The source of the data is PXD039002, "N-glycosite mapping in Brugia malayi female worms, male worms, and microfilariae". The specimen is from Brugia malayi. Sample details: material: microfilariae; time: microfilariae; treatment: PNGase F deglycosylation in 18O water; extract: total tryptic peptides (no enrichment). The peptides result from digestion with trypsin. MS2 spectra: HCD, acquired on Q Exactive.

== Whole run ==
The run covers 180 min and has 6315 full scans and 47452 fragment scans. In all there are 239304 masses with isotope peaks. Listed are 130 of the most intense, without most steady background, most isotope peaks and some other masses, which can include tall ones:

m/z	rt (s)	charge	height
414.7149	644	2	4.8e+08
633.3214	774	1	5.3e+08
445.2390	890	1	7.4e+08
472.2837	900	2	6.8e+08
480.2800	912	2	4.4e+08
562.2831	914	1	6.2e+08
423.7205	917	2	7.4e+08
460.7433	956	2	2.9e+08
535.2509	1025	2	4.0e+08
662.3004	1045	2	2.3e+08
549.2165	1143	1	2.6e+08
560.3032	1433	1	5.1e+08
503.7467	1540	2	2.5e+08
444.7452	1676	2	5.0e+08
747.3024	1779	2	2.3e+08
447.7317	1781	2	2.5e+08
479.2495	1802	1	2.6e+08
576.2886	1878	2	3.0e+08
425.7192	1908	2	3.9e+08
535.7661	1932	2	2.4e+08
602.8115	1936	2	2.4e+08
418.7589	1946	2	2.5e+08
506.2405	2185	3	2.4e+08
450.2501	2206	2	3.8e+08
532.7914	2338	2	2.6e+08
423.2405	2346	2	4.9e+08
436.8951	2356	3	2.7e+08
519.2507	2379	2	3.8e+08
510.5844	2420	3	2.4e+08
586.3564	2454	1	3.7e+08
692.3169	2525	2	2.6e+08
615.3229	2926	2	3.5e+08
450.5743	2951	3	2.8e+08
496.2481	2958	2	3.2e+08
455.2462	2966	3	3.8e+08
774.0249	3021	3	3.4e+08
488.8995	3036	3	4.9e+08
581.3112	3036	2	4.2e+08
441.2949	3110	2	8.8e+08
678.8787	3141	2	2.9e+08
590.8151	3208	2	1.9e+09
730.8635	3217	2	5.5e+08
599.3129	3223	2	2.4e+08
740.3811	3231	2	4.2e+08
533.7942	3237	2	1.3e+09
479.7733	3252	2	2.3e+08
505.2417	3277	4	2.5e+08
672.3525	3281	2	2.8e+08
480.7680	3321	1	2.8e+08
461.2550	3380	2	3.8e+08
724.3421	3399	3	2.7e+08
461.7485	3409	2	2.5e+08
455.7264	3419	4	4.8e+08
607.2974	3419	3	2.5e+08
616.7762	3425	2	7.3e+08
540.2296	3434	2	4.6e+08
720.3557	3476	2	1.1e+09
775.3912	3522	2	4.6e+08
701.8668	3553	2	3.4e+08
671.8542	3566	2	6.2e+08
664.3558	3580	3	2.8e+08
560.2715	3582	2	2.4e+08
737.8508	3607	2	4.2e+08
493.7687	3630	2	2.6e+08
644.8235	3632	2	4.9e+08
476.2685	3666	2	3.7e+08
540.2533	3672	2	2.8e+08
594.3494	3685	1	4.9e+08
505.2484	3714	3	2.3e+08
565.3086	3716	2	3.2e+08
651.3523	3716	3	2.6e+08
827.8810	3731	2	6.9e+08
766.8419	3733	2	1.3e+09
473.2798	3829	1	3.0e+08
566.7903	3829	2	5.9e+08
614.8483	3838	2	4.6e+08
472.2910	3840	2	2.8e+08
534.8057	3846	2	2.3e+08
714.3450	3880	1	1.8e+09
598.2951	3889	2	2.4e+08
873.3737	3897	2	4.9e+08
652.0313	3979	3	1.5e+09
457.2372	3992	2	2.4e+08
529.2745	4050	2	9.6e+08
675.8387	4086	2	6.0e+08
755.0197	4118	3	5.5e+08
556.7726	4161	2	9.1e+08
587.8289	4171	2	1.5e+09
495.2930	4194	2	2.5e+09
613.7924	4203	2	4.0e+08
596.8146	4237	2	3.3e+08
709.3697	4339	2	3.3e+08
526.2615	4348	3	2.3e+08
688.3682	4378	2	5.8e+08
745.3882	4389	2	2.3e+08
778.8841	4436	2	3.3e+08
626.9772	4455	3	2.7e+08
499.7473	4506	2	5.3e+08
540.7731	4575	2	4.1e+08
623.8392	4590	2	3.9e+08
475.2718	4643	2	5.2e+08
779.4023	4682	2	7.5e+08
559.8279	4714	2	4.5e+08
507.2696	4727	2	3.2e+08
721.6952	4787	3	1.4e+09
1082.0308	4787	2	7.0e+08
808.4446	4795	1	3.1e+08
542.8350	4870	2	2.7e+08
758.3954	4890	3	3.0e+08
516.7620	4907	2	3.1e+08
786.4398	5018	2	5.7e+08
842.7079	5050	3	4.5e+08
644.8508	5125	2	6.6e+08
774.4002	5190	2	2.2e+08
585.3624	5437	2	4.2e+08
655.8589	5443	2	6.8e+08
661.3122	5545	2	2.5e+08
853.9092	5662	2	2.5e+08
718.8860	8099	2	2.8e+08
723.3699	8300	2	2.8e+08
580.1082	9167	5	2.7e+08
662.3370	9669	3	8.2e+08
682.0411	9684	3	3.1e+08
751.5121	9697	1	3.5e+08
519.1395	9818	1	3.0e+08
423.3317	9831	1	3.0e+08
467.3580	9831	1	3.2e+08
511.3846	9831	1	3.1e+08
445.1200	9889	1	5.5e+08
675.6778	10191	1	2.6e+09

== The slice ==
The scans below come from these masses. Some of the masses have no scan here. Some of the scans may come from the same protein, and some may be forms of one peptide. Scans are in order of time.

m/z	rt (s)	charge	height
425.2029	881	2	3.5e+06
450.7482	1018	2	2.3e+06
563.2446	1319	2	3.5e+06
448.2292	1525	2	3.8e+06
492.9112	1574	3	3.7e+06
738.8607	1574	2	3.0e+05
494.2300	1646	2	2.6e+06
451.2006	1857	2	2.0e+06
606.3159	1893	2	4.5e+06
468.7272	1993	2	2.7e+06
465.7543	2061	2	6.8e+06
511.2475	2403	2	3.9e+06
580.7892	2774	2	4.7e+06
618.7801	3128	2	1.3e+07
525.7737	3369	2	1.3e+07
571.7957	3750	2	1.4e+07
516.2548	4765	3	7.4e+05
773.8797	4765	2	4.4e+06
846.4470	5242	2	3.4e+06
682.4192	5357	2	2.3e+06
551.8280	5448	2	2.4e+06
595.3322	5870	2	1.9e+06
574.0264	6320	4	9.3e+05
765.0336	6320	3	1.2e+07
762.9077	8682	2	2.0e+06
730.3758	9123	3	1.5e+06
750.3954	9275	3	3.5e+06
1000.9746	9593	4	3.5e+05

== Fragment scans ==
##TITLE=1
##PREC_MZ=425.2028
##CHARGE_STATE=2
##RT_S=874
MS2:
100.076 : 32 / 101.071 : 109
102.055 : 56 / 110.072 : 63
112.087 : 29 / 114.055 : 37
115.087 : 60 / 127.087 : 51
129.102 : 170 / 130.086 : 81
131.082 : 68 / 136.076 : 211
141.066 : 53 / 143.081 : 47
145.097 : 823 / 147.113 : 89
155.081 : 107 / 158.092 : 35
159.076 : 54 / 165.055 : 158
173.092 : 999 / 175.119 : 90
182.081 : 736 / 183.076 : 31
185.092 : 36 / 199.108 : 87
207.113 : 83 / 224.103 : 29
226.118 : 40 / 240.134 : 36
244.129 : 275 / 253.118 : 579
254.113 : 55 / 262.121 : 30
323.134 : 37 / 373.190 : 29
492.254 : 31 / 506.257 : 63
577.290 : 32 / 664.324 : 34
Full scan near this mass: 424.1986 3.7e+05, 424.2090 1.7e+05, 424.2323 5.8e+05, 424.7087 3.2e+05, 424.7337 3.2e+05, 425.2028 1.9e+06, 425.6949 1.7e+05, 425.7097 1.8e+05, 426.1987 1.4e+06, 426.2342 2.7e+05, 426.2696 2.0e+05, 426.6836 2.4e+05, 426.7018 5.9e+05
Annotation: -
Top hit: no confident match

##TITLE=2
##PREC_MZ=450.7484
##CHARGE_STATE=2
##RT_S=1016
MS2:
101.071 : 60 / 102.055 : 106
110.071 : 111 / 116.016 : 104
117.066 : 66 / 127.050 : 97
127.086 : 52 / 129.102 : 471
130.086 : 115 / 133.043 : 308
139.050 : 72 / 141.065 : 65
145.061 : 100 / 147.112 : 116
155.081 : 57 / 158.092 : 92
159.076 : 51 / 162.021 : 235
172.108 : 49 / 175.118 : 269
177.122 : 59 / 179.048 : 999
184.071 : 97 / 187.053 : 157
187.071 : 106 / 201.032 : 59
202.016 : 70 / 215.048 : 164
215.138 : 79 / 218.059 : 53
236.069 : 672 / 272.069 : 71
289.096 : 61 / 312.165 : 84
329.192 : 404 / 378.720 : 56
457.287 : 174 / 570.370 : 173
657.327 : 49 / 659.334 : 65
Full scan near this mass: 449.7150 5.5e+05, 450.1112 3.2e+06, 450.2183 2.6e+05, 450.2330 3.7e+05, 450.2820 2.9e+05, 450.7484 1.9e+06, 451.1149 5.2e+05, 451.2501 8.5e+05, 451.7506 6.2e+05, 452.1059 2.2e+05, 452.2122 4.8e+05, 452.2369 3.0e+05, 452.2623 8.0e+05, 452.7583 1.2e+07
Annotation: 175.118: y1; 329.192: y3; 457.287: y4; 570.370: y5; 378.720: y7++; 145.061: b2; 158.092: y1-NH3; 312.165: y3-NH3; 127.050: b2-H2O; 184.071: b3-H2O; 117.066: a2; 102.055: E immonium
Top hit: GSGELKPGR
Match confidence: almost certain

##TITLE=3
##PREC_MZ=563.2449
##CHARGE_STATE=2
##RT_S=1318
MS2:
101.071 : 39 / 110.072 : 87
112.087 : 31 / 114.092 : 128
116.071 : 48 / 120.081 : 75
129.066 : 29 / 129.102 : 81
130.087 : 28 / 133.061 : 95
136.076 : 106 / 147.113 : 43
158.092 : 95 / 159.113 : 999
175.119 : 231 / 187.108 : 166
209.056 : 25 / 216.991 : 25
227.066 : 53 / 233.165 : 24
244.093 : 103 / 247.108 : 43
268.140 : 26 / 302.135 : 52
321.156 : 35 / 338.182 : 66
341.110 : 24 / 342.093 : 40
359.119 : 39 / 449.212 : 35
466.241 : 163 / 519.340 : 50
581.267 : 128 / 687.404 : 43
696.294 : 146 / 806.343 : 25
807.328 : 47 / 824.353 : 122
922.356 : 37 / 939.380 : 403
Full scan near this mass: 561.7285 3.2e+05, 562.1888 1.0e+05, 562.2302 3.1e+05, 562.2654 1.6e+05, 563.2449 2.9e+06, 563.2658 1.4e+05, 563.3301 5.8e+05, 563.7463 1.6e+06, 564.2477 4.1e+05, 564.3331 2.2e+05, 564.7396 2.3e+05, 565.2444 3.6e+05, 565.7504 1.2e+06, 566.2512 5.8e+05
Annotation: 175.119: y1; 338.182: y2; 466.241: y3; 581.267: y4; 696.294: y5; 824.353: y6; 939.380: y7; 187.108: b2; 302.135: b3; 158.092: y1-NH3; 321.156: y2-NH3; 449.212: y3-NH3; 806.343: y6-H2O; 807.328: y6-NH3; 922.356: y7-NH3; 159.113: a2; 244.093: internal DQ; 359.119: internal DQD; 101.071: Q immonium; 112.087: R-NH3 immonium; 136.076: Y immonium
Top hit: SVDQDDQYR
Match confidence: almost certain

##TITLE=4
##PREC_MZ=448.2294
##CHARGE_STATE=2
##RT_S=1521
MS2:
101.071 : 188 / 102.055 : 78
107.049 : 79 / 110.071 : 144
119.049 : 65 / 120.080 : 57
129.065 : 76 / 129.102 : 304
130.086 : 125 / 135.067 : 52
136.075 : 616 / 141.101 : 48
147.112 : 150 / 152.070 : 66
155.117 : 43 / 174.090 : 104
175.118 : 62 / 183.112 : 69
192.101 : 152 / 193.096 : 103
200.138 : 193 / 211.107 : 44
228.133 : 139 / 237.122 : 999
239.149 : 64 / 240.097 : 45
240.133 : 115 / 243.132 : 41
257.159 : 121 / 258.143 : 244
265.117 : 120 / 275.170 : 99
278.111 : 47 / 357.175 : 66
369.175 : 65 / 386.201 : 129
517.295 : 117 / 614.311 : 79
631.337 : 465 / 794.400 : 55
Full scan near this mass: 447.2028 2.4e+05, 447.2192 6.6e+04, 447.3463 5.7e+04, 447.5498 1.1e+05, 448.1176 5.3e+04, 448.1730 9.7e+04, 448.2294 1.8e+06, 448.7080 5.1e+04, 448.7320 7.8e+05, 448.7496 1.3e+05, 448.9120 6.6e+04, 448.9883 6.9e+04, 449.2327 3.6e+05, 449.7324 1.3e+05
Annotation: 147.112: y1; 275.170: y2; 517.295: y4; 631.337: y5; 794.400: y6; 265.117: b2; 129.102: y1-H2O; 130.086: y1-NH3; 257.159: y2-H2O; 258.143: y2-NH3; 386.201: y3-H2O; 614.311: y5-NH3; 237.122: a2; 200.138: internal NL-CO; 228.133: internal NL; 243.132: internal LE; 278.111: internal YN; 357.175: internal NLE; 101.071: Q immonium; 102.055: E immonium; 136.075: Y immonium
Top hit: TYNLEQK
Match confidence: almost certain

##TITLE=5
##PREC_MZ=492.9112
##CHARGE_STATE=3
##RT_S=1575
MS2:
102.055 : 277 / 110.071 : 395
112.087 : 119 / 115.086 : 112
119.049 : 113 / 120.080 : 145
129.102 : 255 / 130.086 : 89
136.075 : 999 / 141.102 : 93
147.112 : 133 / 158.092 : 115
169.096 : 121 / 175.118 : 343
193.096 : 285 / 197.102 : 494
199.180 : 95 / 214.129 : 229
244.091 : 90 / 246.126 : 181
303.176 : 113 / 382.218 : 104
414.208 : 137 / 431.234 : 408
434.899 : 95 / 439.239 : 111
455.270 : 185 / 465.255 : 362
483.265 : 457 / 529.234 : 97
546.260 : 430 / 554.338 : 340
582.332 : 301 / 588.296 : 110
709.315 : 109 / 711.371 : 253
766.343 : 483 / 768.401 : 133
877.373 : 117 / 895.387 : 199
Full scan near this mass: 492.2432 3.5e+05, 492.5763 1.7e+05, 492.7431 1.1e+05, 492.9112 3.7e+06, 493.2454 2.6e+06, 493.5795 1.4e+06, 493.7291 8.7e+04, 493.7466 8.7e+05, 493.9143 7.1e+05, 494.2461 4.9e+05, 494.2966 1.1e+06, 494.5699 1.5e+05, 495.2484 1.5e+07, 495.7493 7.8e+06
Annotation: 175.118: y1; 303.176: y2; 431.234: y3; 546.260: y4; 766.343: y6; 895.387: y7; 214.129: b2; 382.218: b4; 483.265: b5; 582.332: b6; 711.371: b7; 768.401: b8; 158.092: y1-NH3; 414.208: y3-NH3; 529.234: y4-NH3; 877.373: y7-H2O; 197.102: b2-NH3; 465.255: b5-H2O; 455.270: a5; 554.338: a6; 141.102: internal PA-CO; 169.096: internal PA; 244.091: internal DQ; 102.055: E immonium; 112.087: R-NH3 immonium; 136.075: Y immonium
Top hit: GRPATVEGYDQQR
Match confidence: almost certain

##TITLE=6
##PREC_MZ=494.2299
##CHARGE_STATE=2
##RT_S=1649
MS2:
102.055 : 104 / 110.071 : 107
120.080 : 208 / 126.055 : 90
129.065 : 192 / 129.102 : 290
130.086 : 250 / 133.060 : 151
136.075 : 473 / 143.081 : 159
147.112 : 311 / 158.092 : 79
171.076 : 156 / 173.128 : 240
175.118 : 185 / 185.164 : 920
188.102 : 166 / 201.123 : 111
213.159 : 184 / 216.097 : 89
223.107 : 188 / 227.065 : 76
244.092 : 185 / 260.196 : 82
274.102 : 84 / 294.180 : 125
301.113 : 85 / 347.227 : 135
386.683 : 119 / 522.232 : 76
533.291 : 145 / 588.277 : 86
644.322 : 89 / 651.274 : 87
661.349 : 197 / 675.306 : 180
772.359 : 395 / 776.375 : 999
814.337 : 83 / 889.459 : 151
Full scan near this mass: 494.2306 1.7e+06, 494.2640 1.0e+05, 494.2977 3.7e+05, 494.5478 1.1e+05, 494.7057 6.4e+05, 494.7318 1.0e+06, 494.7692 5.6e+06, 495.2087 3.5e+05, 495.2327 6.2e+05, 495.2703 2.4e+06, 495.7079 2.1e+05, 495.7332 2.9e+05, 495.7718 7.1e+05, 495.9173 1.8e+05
Annotation: 175.118: y1; 588.277: y4; 675.306: y5; 772.359: y6; 386.683: y6++; 216.097: b2; 158.092: y1-NH3; 188.102: a2; 136.075: Y immonium
Top hit: NTPSYSYR
Match confidence: highly likely

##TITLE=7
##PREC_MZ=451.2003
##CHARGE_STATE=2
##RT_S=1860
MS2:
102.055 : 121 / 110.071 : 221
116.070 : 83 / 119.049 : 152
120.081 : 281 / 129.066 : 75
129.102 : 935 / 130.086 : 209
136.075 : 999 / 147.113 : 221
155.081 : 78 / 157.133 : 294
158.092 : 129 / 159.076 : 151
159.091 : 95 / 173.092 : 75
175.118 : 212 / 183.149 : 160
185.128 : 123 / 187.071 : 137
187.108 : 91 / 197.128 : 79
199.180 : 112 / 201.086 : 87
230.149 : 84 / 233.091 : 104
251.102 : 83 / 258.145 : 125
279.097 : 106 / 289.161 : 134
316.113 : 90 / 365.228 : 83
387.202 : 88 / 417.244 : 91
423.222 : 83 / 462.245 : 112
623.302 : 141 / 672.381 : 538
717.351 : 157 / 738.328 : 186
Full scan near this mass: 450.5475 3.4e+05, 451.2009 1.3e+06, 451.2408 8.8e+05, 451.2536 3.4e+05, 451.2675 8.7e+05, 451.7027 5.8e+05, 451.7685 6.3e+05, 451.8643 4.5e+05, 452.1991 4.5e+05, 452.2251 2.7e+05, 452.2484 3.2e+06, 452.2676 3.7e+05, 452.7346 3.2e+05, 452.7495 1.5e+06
Annotation: 147.113: y1; 423.222: y3; 623.302: y5; 738.328: y6; 279.097: b2; 129.102: y1-H2O; 130.086: y1-NH3; 258.145: y2-H2O; 251.102: a2; 316.113: internal DAE; 102.055: E immonium; 120.081: F immonium; 136.075: Y immonium
Top hit: YDAEFEK
Match confidence: highly likely

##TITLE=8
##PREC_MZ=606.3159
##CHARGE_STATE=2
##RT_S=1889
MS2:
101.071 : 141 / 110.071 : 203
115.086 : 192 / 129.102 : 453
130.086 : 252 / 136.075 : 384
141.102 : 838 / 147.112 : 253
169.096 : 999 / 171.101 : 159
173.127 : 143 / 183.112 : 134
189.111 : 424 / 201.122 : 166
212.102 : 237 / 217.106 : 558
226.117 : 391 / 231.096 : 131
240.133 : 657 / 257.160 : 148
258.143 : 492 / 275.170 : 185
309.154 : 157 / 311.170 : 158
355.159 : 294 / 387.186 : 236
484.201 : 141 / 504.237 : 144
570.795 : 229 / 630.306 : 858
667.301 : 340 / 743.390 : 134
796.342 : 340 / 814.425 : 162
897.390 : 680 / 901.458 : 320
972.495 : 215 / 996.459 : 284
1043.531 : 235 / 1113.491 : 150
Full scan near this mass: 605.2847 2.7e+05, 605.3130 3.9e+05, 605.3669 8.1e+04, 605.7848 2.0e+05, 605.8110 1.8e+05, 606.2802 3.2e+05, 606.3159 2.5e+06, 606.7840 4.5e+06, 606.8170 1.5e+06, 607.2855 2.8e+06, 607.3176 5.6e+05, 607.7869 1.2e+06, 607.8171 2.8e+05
Annotation: 147.112: y1; 630.306: y5; 743.390: y6; 814.425: y7; 901.458: y8; 972.495: y9; 1043.531: y10; 570.795: y11++; 169.096: b2; 240.133: b3; 311.170: b4; 129.102: y1-H2O; 130.086: y1-NH3; 258.143: y2-H2O; 387.186: y3-H2O; 141.102: a2; 226.117: internal PQ; 355.159: internal PQE; 484.201: internal PQEE; 101.071: Q immonium
Top hit: APAASALPQEEK
Match confidence: almost certain

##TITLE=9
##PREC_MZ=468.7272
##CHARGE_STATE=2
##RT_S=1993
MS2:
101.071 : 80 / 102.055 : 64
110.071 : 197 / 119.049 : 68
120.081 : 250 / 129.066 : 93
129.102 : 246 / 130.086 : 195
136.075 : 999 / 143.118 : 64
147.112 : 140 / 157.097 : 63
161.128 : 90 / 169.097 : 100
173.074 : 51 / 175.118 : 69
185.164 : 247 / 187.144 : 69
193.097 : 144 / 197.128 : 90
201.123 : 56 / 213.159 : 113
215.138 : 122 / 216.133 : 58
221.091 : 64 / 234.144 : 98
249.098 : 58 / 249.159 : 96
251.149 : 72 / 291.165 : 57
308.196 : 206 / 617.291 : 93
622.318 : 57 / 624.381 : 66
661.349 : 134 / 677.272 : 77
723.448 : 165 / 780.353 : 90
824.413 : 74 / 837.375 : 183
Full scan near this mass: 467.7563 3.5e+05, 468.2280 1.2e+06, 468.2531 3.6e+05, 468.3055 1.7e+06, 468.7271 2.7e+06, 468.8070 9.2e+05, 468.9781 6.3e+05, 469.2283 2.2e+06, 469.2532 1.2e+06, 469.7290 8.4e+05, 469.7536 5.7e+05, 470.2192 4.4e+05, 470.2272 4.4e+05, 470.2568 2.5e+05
Annotation: 147.112: y1; 234.144: y2; 617.291: y5; 780.353: y6; 837.375: y7; 157.097: b2; 130.086: y1-NH3; 216.133: y2-H2O; 129.102: a2; 193.097: internal GY-CO; 221.091: internal GY; 136.075: Y immonium
Top hit: VGYGYYSK
Match confidence: almost certain

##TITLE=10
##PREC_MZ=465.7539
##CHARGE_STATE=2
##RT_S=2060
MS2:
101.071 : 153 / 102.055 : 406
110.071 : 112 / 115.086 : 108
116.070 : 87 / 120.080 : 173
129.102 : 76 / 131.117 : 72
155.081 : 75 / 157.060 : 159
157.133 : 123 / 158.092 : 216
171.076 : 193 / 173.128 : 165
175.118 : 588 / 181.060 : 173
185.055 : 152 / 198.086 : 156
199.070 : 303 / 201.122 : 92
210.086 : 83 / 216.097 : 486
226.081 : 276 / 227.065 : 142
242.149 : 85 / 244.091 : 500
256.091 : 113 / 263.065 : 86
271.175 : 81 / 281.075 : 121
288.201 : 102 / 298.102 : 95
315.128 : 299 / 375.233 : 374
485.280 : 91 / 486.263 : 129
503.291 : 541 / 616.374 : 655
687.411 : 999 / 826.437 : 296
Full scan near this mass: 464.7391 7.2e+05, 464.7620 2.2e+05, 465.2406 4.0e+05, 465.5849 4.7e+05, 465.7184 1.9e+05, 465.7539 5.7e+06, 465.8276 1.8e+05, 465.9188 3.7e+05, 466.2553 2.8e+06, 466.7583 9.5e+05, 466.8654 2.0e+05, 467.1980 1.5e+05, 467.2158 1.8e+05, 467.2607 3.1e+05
Annotation: 175.118: y1; 288.201: y2; 375.233: y3; 503.291: y4; 616.374: y5; 687.411: y6; 244.091: b2; 315.128: b3; 158.092: y1-NH3; 271.175: y2-NH3; 485.280: y4-H2O; 486.263: y4-NH3; 226.081: b2-H2O; 227.065: b2-NH3; 298.102: b3-NH3; 216.097: a2; 173.128: internal SL-CO; 201.122: internal SL; 242.149: internal LQ; 101.071: Q immonium; 102.055: E immonium
Top hit: NEALQSLR
Match confidence: almost certain

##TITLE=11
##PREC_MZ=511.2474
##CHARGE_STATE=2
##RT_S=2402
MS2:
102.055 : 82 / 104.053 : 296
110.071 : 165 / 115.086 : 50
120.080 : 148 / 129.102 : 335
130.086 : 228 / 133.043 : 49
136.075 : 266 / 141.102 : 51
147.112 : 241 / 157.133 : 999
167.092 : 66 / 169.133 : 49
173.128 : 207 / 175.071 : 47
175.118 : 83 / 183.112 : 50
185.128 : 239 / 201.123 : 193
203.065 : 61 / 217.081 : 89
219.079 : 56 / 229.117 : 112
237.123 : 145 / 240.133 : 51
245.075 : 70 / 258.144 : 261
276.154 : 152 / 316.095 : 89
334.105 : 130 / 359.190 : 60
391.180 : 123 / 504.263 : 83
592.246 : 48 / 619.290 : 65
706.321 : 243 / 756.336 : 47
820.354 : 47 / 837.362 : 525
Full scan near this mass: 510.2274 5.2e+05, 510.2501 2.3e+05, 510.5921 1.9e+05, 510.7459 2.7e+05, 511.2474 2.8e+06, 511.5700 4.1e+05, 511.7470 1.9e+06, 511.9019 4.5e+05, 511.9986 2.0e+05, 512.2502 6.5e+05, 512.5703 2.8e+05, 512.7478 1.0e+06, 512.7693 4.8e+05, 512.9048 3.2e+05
Annotation: 147.112: y1; 276.154: y2; 391.180: y3; 504.263: y4; 619.290: y5; 706.321: y6; 837.362: y7; 185.128: b2; 129.102: y1-H2O; 130.086: y1-NH3; 258.144: y2-H2O; 157.133: a2; 175.071: internal SD-CO; 201.123: internal DI-CO; 203.065: internal SD; 217.081: internal DE-CO; 219.079: internal MS; 229.117: internal DI; 245.075: internal DE; 316.095: internal MSD-H2O; 334.105: internal MSD; 102.055: E immonium; 104.053: M immonium
Top hit: AIMSDIDEK
Match confidence: almost certain

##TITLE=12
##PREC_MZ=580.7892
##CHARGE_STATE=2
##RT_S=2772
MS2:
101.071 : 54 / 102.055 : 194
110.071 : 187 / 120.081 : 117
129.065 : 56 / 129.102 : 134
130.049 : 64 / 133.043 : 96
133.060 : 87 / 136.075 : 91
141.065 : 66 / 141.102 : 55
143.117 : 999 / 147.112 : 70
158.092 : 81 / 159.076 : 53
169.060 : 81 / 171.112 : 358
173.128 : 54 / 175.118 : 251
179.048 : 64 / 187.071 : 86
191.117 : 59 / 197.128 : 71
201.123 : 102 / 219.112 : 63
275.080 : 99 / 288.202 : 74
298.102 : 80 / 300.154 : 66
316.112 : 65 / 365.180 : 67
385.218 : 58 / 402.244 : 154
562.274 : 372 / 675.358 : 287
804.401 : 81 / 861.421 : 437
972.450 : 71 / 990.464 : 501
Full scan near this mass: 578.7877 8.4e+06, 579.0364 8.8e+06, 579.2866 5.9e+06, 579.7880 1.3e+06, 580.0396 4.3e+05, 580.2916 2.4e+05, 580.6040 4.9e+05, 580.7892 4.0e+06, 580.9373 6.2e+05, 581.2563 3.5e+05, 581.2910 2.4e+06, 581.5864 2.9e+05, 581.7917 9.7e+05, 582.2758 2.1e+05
Annotation: 175.118: y1; 288.202: y2; 402.244: y3; 562.274: y4; 675.358: y5; 804.401: y6; 861.421: y7; 990.464: y8; 171.112: b2; 300.154: b3; 158.092: y1-NH3; 385.218: y3-NH3; 972.450: y8-H2O; 143.117: a2; 159.076: internal EG-CO; 169.060: internal EG-H2O; 187.071: internal EG; 275.080: internal C[Carbamidomethyl]N; 298.102: internal EGE-H2O; 316.112: internal EGE; 102.055: E immonium; 133.043: C(cam) immonium
Top hit: AVEGELC[Carbamidomethyl]NLR
Match confidence: almost certain

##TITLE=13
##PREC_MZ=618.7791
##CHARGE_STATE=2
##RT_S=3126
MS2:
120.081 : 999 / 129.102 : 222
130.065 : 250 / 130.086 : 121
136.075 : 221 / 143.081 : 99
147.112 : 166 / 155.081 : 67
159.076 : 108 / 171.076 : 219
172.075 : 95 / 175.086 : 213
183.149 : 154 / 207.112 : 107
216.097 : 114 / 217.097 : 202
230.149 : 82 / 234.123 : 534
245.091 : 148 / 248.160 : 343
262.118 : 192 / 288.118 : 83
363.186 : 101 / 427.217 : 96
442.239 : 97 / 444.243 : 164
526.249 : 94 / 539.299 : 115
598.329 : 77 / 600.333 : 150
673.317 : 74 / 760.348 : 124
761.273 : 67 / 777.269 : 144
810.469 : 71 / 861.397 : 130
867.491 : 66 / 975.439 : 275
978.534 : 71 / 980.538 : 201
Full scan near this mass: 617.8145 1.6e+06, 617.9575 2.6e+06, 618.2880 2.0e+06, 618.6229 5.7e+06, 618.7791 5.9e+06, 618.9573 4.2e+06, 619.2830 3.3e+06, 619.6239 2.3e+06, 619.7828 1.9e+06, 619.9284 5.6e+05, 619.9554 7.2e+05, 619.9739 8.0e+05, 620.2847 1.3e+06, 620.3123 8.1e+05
Annotation: 147.112: y1; 248.160: y2; 363.186: y3; 526.249: y4; 673.317: y5; 760.348: y6; 861.397: y7; 975.439: y8; 262.118: b2; 129.102: y1-H2O; 130.086: y1-NH3; 230.149: y2-H2O; 245.091: b2-NH3; 234.123: a2; 216.097: internal NT; 120.081: F immonium; 136.075: Y immonium
Top hit: NFNTSFYDTK
Match confidence: almost certain

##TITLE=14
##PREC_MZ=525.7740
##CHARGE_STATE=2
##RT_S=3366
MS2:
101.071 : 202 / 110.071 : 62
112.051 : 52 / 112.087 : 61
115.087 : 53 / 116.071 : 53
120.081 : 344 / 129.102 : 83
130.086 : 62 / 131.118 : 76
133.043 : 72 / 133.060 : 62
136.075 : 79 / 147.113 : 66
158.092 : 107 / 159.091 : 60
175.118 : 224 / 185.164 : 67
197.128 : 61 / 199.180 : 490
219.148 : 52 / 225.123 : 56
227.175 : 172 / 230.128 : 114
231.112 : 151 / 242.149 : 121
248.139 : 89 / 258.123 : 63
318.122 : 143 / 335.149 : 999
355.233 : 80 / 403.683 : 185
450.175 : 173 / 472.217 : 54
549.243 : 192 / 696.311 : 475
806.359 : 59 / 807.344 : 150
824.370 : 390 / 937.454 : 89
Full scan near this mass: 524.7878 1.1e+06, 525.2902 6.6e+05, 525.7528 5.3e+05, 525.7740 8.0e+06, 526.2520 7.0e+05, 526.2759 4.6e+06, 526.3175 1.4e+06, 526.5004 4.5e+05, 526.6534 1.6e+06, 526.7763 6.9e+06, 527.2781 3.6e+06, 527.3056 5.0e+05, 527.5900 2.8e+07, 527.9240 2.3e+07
Annotation: 175.118: y1; 335.149: y2; 450.175: y3; 549.243: y4; 696.311: y5; 824.370: y6; 937.454: y7; 227.175: b2; 355.233: b3; 158.092: y1-NH3; 318.122: y2-NH3; 806.359: y6-H2O; 807.344: y6-NH3; 403.683: y6-H2O++; 199.180: a2; 242.149: internal LQ; 101.071: Q immonium; 112.087: R-NH3 immonium; 120.081: F immonium; 133.043: C(cam) immonium
Top hit: ILQFVDC[Carbamidomethyl]R
Match confidence: almost certain

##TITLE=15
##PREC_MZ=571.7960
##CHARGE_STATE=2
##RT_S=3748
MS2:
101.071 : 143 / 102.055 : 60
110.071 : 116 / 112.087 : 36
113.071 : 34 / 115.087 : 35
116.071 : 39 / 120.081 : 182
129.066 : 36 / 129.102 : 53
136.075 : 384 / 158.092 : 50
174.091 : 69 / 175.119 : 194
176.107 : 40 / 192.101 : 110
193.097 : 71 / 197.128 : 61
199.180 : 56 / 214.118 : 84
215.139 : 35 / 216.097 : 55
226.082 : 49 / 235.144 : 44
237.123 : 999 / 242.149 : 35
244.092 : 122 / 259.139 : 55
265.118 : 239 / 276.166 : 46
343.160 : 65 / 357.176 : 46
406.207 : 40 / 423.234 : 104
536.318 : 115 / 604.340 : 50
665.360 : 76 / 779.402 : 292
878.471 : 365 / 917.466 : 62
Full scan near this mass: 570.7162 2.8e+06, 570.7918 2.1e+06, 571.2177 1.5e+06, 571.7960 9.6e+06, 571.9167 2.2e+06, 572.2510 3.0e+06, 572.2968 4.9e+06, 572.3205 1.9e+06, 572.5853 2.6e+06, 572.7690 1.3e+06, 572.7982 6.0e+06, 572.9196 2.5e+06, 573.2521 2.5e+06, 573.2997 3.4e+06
Annotation: 175.119: y1; 276.166: y2; 423.234: y3; 536.318: y4; 665.360: y5; 779.402: y6; 878.471: y7; 265.118: b2; 158.092: y1-NH3; 259.139: y2-NH3; 406.207: y3-NH3; 237.123: a2; 214.118: internal VN; 216.097: internal NE-CO; 226.082: internal NE-H2O; 244.092: internal NE; 343.160: internal VNE; 357.176: internal NEI; 102.055: E immonium; 112.087: R-NH3 immonium; 120.081: F immonium; 136.075: Y immonium
Top hit: TYVNEIFTR
Match confidence: almost certain

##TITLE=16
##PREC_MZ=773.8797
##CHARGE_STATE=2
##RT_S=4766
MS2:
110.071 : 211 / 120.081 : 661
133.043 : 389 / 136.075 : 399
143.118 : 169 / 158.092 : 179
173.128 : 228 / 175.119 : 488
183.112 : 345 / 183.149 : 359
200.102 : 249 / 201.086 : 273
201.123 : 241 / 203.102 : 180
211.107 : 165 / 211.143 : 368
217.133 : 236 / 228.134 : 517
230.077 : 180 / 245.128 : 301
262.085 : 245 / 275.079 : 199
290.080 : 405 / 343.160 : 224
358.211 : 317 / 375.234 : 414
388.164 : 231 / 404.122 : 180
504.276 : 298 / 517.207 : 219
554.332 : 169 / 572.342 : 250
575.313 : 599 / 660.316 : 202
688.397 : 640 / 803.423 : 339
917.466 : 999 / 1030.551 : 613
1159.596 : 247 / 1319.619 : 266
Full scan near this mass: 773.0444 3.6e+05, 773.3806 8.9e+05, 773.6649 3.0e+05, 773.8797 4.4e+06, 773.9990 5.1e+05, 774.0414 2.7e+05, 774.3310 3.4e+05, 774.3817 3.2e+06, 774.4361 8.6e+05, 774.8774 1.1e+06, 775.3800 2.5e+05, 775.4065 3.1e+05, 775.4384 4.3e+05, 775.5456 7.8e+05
Annotation: 175.119: y1; 375.234: y3; 504.276: y4; 575.313: y5; 688.397: y6; 803.423: y7; 917.466: y8; 1030.551: y9; 1159.596: y10; 1319.619: y11; 660.316: y11++; 228.134: b2; 388.164: b3; 517.207: b4; 158.092: y1-NH3; 358.211: y3-NH3; 211.107: b2-NH3; 173.128: internal SL-CO; 183.112: internal SL-H2O; 201.086: internal AE; 201.123: internal SL; 230.077: internal ND; 262.085: internal C[Carbamidomethyl]E-CO; 275.079: internal NC[Carbamidomethyl]; 290.080: internal C[Carbamidomethyl]E; 343.160: internal IND; 404.122: internal NC[Carbamidomethyl]E; 133.043: C(cam) immonium
Top hit: LNC[Carbamidomethyl]EINDLAESLR
Match confidence: almost certain

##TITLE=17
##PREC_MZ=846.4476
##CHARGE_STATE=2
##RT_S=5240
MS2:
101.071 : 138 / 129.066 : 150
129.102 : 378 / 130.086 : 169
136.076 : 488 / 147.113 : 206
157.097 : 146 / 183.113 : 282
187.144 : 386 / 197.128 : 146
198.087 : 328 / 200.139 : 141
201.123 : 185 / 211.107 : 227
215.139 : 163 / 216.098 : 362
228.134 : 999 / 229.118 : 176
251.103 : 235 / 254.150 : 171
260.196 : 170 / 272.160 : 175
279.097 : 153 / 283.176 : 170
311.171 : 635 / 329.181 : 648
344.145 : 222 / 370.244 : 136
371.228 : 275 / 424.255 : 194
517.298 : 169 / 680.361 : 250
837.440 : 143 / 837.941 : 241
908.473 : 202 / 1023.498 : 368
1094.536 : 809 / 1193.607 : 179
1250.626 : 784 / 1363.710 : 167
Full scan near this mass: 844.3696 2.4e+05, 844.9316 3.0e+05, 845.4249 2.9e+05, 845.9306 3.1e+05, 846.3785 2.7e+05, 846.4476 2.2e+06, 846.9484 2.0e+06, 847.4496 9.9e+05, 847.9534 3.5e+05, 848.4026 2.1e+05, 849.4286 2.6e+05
Annotation: 147.113: y1; 260.196: y2; 517.298: y4; 680.361: y5; 908.473: y7; 1023.498: y8; 1094.536: y9; 1193.607: y10; 1250.626: y11; 1363.710: y12; 228.134: b2; 329.181: b3; 129.102: y1-H2O; 130.086: y1-NH3; 370.244: y3-H2O; 371.228: y3-NH3; 211.107: b2-NH3; 311.171: b3-H2O; 424.255: b4-H2O; 200.139: a2; 837.440: parent-H2O++; 157.097: internal GV; 187.144: internal TL-CO; 197.128: internal TL-H2O; 198.087: internal NT-H2O; 201.123: internal DL-CO; 215.139: internal TL; 216.098: internal NT; 229.118: internal DL; 251.103: internal DY-CO; 254.150: internal TLG-H2O; 272.160: internal TLG; 279.097: internal DY; 344.145: internal DLD; 101.071: Q immonium; 136.076: Y immonium; 837.941: parent-H2O++ isotope
Top hit: INTLGVADLDYEQLK
Match confidence: almost certain

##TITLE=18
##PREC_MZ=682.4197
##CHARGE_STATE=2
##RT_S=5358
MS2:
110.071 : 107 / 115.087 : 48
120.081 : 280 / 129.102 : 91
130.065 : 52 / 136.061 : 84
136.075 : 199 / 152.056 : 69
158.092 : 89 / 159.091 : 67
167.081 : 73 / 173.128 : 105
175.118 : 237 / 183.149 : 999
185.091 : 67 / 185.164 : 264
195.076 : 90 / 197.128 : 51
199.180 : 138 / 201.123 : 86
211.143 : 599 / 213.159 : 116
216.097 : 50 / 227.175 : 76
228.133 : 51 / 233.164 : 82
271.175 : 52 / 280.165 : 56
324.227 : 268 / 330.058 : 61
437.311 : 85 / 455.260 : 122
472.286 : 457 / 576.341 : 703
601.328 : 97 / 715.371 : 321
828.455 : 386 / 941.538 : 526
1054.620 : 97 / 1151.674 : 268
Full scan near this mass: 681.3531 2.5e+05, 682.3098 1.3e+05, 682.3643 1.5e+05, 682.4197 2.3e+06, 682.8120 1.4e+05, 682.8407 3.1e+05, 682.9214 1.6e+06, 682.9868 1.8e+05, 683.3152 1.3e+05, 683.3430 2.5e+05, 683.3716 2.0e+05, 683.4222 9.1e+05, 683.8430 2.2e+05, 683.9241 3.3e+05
Annotation: 175.118: y1; 472.286: y4; 601.328: y5; 715.371: y6; 828.455: y7; 941.538: y8; 1054.620: y9; 1151.674: y10; 576.341: y10++; 213.159: b2; 158.092: y1-NH3; 271.175: y2-NH3; 455.260: y4-NH3; 185.164: a2; 167.081: internal PS-H2O; 173.128: internal SL-CO; 183.149: internal PI-CO; 185.091: internal PS; 197.128: internal VP; 199.180: internal IL-CO; 201.123: internal SL; 211.143: internal PI; 227.175: internal IL; 228.133: internal LN; 324.227: internal PIL; 437.311: internal PILL
Top hit: IVPILLNEPSLR
Match confidence: almost certain

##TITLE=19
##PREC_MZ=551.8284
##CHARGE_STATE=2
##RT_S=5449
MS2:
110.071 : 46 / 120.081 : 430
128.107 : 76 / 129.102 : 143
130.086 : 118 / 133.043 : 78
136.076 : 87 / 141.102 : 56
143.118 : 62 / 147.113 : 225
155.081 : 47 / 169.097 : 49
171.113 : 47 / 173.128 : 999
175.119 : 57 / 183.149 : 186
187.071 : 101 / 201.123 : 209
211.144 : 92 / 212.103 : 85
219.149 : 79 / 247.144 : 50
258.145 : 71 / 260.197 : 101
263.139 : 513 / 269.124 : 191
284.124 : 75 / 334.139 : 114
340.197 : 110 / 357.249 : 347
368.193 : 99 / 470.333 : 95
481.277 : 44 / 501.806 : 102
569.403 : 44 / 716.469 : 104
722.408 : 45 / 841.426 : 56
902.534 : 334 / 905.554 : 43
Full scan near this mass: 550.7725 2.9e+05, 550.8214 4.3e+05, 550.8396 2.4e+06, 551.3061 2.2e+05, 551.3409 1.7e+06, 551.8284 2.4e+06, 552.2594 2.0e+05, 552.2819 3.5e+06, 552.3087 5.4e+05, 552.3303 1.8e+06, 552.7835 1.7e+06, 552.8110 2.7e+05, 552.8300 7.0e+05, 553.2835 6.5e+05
Annotation: 147.113: y1; 260.197: y2; 357.249: y3; 470.333: y4; 569.403: y5; 716.469: y6; 902.534: y8; 201.123: b2; 258.145: b3; 129.102: y1-H2O; 130.086: y1-NH3; 173.128: a2; 143.118: internal LG-CO; 171.113: internal LG; 183.149: internal LP-CO; 187.071: internal GE; 211.144: internal LP; 219.149: internal FV-CO; 247.144: internal FV; 334.139: internal GEF; 120.081: F immonium
Top hit: SLGEFVLPLK
Match confidence: almost certain

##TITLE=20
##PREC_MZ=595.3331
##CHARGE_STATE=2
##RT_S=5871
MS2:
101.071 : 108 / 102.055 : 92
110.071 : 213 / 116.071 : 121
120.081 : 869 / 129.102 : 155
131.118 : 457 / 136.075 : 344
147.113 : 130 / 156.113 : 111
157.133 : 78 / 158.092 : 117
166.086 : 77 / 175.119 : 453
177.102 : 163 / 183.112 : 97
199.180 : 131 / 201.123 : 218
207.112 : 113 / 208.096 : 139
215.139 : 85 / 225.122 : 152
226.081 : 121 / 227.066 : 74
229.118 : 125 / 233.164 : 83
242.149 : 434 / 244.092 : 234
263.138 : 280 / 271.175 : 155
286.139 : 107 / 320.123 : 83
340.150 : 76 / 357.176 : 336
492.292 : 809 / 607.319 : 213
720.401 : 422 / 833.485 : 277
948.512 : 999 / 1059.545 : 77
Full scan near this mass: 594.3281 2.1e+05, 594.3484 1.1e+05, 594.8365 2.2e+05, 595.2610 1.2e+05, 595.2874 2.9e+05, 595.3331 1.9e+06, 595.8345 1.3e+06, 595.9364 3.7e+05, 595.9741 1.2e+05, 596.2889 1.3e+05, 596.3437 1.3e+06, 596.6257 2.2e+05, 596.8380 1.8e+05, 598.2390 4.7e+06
Annotation: 175.119: y1; 492.292: y4; 607.319: y5; 720.401: y6; 833.485: y7; 948.512: y8; 242.149: b2; 357.176: b3; 158.092: y1-NH3; 271.175: y2-NH3; 1059.545: y9-NH3; 225.122: b2-NH3; 340.150: b3-NH3; 201.123: internal DI-CO; 229.118: internal DI; 244.092: internal QD; 286.139: internal LDG; 320.123: internal DGF; 101.071: Q immonium; 120.081: F immonium
Top hit: LQDILDGFIR
Match confidence: almost certain

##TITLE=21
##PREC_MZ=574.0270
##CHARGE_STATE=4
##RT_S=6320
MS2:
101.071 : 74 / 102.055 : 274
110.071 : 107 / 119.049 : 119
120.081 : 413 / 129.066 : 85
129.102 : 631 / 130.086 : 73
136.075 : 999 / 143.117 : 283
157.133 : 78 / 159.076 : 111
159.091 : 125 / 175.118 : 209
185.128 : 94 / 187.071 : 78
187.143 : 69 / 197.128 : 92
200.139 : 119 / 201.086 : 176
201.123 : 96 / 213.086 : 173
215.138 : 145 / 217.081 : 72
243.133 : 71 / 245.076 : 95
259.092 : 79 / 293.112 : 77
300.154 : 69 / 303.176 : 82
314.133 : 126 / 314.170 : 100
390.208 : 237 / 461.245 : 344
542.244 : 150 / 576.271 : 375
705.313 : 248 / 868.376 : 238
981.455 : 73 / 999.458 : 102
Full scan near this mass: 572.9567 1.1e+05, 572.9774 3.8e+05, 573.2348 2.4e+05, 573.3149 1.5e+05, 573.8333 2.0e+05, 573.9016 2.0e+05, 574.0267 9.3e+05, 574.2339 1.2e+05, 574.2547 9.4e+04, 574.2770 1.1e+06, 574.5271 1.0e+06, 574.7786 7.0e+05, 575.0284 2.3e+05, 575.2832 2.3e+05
Annotation: 175.118: y1; 303.176: y2; 390.208: y3; 461.245: y4; 576.271: y5; 705.313: y6; 868.376: y7; 981.455: y8; 200.139: b2; 999.458: b9; 157.133: internal IA-CO; 159.076: internal AS; 185.128: internal IA; 187.071: internal DA; 187.143: internal TL-CO; 197.128: internal TL-H2O; 201.086: internal AE; 213.086: internal PD; 215.138: internal TL; 217.081: internal DT; 243.133: internal EI; 245.076: internal DE; 259.092: internal EE; 293.112: internal YE; 314.133: internal PDT; 314.170: internal EIA; 542.244: internal PDTLD; 101.071: Q immonium; 102.055: E immonium; 136.075: Y immonium
Top hit: AKPDTLDEEIAEIYEDASQR
Match confidence: almost certain

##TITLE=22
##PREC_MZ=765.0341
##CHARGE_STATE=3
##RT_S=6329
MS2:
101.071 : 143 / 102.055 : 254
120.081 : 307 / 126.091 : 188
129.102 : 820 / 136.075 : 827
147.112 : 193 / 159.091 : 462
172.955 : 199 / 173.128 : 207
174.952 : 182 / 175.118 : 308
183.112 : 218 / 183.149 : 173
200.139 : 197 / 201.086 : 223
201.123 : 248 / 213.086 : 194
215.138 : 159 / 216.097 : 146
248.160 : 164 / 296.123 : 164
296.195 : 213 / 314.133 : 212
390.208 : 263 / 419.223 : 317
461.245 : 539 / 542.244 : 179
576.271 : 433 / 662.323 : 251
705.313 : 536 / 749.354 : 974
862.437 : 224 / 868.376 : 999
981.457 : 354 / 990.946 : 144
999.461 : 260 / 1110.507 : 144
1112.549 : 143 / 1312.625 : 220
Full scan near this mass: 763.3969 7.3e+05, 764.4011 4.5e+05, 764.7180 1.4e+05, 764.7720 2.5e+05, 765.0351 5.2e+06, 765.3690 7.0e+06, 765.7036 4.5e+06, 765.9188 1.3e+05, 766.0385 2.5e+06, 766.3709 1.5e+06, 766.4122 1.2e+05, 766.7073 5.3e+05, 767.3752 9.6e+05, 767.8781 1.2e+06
Same neutral mass as scan 21, at another charge and at about the same time. The peaks in common include scan 21's b9, y1, y3, y4, y5, y6, y7 and y8.
Annotation: 175.118: y1; 390.208: y3; 461.245: y4; 576.271: y5; 705.313: y6; 868.376: y7; 981.457: y8; 1110.507: y9; 200.139: b2; 999.461: b9; 1112.549: b10; 1312.625: b12; 183.112: b2-NH3; 201.086: internal AE; 213.086: internal PD; 215.138: internal TL; 216.097: internal SQ; 296.123: internal PDT-H2O; 314.133: internal PDT; 542.244: internal PDTLD; 101.071: Q immonium; 102.055: E immonium; 136.075: Y immonium
Top hit: AKPDTLDEEIAEIYEDASQR
Match confidence: almost certain

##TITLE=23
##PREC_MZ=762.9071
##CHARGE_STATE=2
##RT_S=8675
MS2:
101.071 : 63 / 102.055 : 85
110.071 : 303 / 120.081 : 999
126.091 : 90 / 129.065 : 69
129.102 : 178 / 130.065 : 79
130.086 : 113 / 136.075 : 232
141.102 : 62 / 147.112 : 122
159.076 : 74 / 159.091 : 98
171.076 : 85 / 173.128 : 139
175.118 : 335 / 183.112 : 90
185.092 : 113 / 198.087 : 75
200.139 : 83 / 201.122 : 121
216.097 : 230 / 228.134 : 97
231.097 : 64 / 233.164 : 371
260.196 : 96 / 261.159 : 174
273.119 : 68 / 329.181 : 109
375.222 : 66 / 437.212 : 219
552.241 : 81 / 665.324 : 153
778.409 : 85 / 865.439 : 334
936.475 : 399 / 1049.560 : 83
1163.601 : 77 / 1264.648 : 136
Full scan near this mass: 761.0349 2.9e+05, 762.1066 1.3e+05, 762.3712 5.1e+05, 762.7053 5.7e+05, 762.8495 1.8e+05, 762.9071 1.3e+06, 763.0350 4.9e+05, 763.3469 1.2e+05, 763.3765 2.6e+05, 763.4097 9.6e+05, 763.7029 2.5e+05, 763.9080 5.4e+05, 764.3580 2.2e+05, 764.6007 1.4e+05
Annotation: 175.118: y1; 437.212: y3; 552.241: y4; 665.324: y5; 778.409: y6; 865.439: y7; 936.475: y8; 1049.560: y9; 1163.601: y10; 1264.648: y11; 261.159: b2; 273.119: y2-NH3; 233.164: a2; 159.076: internal AS; 173.128: internal SI-CO; 183.112: internal SI-H2O; 198.087: internal TN-H2O; 200.139: internal NL-CO; 201.122: internal SI; 216.097: internal TN; 228.134: internal NL; 329.181: internal TNL; 120.081: F immonium
Top hit: IFTNLASILDFDR
Match confidence: almost certain

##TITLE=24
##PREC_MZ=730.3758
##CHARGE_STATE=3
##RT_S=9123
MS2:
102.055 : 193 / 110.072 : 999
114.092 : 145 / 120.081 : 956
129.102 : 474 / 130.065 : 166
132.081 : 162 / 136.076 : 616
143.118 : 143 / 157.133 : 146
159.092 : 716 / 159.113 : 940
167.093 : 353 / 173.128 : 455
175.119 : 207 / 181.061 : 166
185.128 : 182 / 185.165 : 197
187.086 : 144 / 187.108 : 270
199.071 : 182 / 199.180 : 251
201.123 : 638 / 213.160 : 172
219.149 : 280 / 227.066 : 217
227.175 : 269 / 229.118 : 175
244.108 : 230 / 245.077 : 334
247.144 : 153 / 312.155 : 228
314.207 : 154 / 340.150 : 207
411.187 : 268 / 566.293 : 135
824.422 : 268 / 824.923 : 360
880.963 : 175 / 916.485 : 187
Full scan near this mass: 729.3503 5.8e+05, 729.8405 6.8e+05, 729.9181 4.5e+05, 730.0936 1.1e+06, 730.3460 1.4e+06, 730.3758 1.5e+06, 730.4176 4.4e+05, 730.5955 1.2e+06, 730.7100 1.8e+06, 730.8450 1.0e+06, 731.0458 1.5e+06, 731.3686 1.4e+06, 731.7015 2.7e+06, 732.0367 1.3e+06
Annotation: 824.422: y14++; 880.963: y15++; 916.485: y16++; 245.077: b2; 129.102: y1-H2O; 187.086: y3-NH3++; 227.066: b2-H2O; 340.150: b3-H2O; 411.187: b4-H2O; 102.055: a1; 110.072: H immonium; 120.081: F immonium; 136.076: Y immonium; 824.923: y14++ isotope
Top hit: EDIAILLVEHGADLYFENK
Match confidence: about even

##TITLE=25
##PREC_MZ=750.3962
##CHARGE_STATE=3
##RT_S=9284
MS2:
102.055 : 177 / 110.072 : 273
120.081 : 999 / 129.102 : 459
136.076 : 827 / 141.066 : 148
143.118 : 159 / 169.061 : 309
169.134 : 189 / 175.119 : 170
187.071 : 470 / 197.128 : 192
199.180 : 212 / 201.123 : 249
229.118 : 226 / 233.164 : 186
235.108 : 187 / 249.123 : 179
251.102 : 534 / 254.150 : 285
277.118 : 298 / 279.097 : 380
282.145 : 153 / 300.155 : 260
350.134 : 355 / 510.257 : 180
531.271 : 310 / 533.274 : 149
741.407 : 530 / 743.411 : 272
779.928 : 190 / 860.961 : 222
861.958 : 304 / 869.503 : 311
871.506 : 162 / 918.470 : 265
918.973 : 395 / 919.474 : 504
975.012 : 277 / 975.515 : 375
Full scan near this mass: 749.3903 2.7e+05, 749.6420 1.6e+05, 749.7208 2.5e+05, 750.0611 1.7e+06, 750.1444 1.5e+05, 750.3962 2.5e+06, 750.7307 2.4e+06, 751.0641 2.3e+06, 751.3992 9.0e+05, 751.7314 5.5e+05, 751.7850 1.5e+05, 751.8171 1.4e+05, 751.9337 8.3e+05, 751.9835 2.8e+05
Annotation: 175.119: y1; 531.271: y4; 741.407: y6; 869.503: y7; 860.961: y14++; 918.470: y15++; 975.012: y16++; 187.071: b2; 300.155: b3; 169.061: b2-H2O; 282.145: b3-H2O; 510.257: b5-H2O; 102.055: a1; 169.134: internal PV-CO; 197.128: internal PV; 201.123: internal LD-CO; 229.118: internal LD; 235.108: internal YA; 249.123: internal FE-CO; 251.102: internal DY-CO; 277.118: internal FE; 279.097: internal DY; 350.134: internal DYA; 120.081: F immonium; 136.076: Y immonium; 918.973: y15++ isotope; 919.474: y15++ 2nd isotope; 975.515: y16++ isotope
Top hit: EGILDYALFELDKPLPVC[Carbamidomethyl]R as its M+1 isotope
Match confidence: highly likely

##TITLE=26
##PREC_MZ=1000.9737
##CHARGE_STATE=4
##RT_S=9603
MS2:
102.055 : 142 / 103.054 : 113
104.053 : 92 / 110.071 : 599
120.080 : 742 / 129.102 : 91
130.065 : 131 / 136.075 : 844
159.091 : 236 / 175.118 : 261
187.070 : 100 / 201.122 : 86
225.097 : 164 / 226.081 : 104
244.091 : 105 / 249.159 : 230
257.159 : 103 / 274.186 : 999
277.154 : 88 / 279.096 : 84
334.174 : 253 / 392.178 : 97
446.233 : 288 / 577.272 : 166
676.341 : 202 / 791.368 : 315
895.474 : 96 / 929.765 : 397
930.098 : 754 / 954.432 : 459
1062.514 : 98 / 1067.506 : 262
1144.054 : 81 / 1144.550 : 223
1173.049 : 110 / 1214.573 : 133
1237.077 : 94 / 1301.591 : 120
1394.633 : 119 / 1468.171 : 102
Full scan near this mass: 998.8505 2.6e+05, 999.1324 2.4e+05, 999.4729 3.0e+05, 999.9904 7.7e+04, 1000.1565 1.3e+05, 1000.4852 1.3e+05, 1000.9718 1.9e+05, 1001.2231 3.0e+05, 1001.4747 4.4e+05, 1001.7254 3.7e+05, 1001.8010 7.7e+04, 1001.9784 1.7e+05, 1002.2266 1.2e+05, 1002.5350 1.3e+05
Annotation: 175.118: y1; 274.186: y2; 446.233: y4; 577.272: y5; 676.341: y6; 791.368: y7; 954.432: y8; 1067.506: y9; 1214.573: y10; 277.154: b2; 334.174: b3; 895.474: b16++; 1062.514: b19++; 1144.054: b20++; 1237.077: b22++; 1301.591: b23++; 929.765: b25+++; 257.159: y2-NH3; 249.159: a2; 187.070: internal GE; 201.122: internal LS; 225.097: internal SH; 226.081: internal EN-H2O; 244.091: internal EN; 279.096: internal YD; 392.178: internal LYD; 102.055: E immonium; 104.053: M immonium; 110.071: H immonium; 120.080: F immonium; 136.075: Y immonium; 930.098: b25+++ isotope
Top hit: IYGILSHSEPLLESHLSSC[Carbamidomethyl]YGEENAFLYDVMGDVR
Match confidence: highly likely

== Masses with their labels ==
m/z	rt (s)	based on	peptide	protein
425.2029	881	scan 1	unknown	-
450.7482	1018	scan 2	GSGELKPGR	Bm5768 (A0A0K0JKA0)
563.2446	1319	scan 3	SVDQDDQYR	C6 domain-containing protein (A0A4E9ESI5)
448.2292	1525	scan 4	TYNLEQK	bma-ile-1
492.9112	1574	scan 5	GRPATVEGYDQQR	C6 domain-containing protein (A0A4E9ESI5)
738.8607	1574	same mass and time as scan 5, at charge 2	GRPATVEGYDQQR	C6 domain-containing protein (A0A4E9ESI5)
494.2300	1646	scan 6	NTPSYSYR	cox1
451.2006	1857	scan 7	YDAEFEK	bma-ile-1
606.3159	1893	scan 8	APAASALPQEEK	bma-ile-1
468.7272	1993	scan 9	VGYGYYSK	cox1
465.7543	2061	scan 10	NEALQSLR	bma-ile-1
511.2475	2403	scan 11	AIMSDIDEK	Bm5768 (A0A0K0JKA0)
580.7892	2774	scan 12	AVEGELC[Carbamidomethyl]NLR	bma-txl-1
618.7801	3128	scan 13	NFNTSFYDTK	cox1
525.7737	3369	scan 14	ILQFVDC[Carbamidomethyl]R	C6 domain-containing protein (A0A4E9ESI5)
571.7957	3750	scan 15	TYVNEIFTR	bma-ile-1
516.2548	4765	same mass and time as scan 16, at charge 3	LNC[Carbamidomethyl]EINDLAESLR	Bma-dnc-2
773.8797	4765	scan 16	LNC[Carbamidomethyl]EINDLAESLR	Bma-dnc-2
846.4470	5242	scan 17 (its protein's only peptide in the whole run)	INTLGVADLDYEQLK	GCS light chain (A0A0K0J8R1) (rests on one peptide)
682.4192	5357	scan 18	IVPILLNEPSLR	ANK_REP_REGION domain-containing protein (A0A4E9F5T8)
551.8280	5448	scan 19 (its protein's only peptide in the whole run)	SLGEFVLPLK	C2 domain containing protein (A0A8L7TAJ3) (rests on one peptide)
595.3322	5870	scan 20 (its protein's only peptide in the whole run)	LQDILDGFIR	Eukaryotic translation initiation factor 5 (A0A0I9R342) (rests on one peptide)
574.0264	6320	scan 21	AKPDTLDEEIAEIYEDASQR	bma-ile-1
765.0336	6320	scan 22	AKPDTLDEEIAEIYEDASQR	bma-ile-1
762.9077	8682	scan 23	IFTNLASILDFDR	bma-txl-1
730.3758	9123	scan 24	EDIAILLVEHGADLYFENK (uncertain)	ANK_REP_REGION domain-containing protein (A0A4E9F5T8), if the peptide is right
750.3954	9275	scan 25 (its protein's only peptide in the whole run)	EGILDYALFELDKPLPVC[Carbamidomethyl]R as its M+1 isotope	Bm10813 (A0A8L7SLY9) (rests on one peptide)
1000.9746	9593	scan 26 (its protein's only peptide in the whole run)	IYGILSHSEPLLESHLSSC[Carbamidomethyl]YGEENAFLYDVMGDVR	Bm10813 (A0A8L7SLY9) (rests on one peptide)

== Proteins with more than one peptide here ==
- Scans 2 and 11: 2 peptides of Bm5768 (Bm5768, A0A0K0JKA0). These scans cover residues 86-94 and 109-117 of its 121 residues.
- Scans 3, 5 and 14: 3 peptides of C6 domain-containing protein (Bm4911, A0A4E9ESI5). These scans cover residues 50-58, 84-96 and 125-132 of its 133 residues.
- Scans 4, 7, 8, 10, 15, 21 and 22: 6 peptides of BMA-ILE-1 (bma-ile-1, A0A0I9N661). These scans cover residues 257-268, 271-277, 297-316, 384-391 and 402-417 of its 505 residues.
- Scans 6, 9 and 13: 3 peptides of Cytochrome c oxidase subunit 1 (cox1, Q8HN53). These scans cover residues 224-233, 532-539 and 541-548 of its 548 residues.
- Scans 12 and 23: 2 peptides of Bm6793 (bma-txl-1, A0A0H5SRG5). These scans cover residues 190-202 and 218-227 of its 283 residues.
- Scans 25 and 26: 2 peptides of Bm10813 (Bm1_45620, A0A8L7SLY9). These scans cover residues 116-134 and 236-270 of its 298 residues.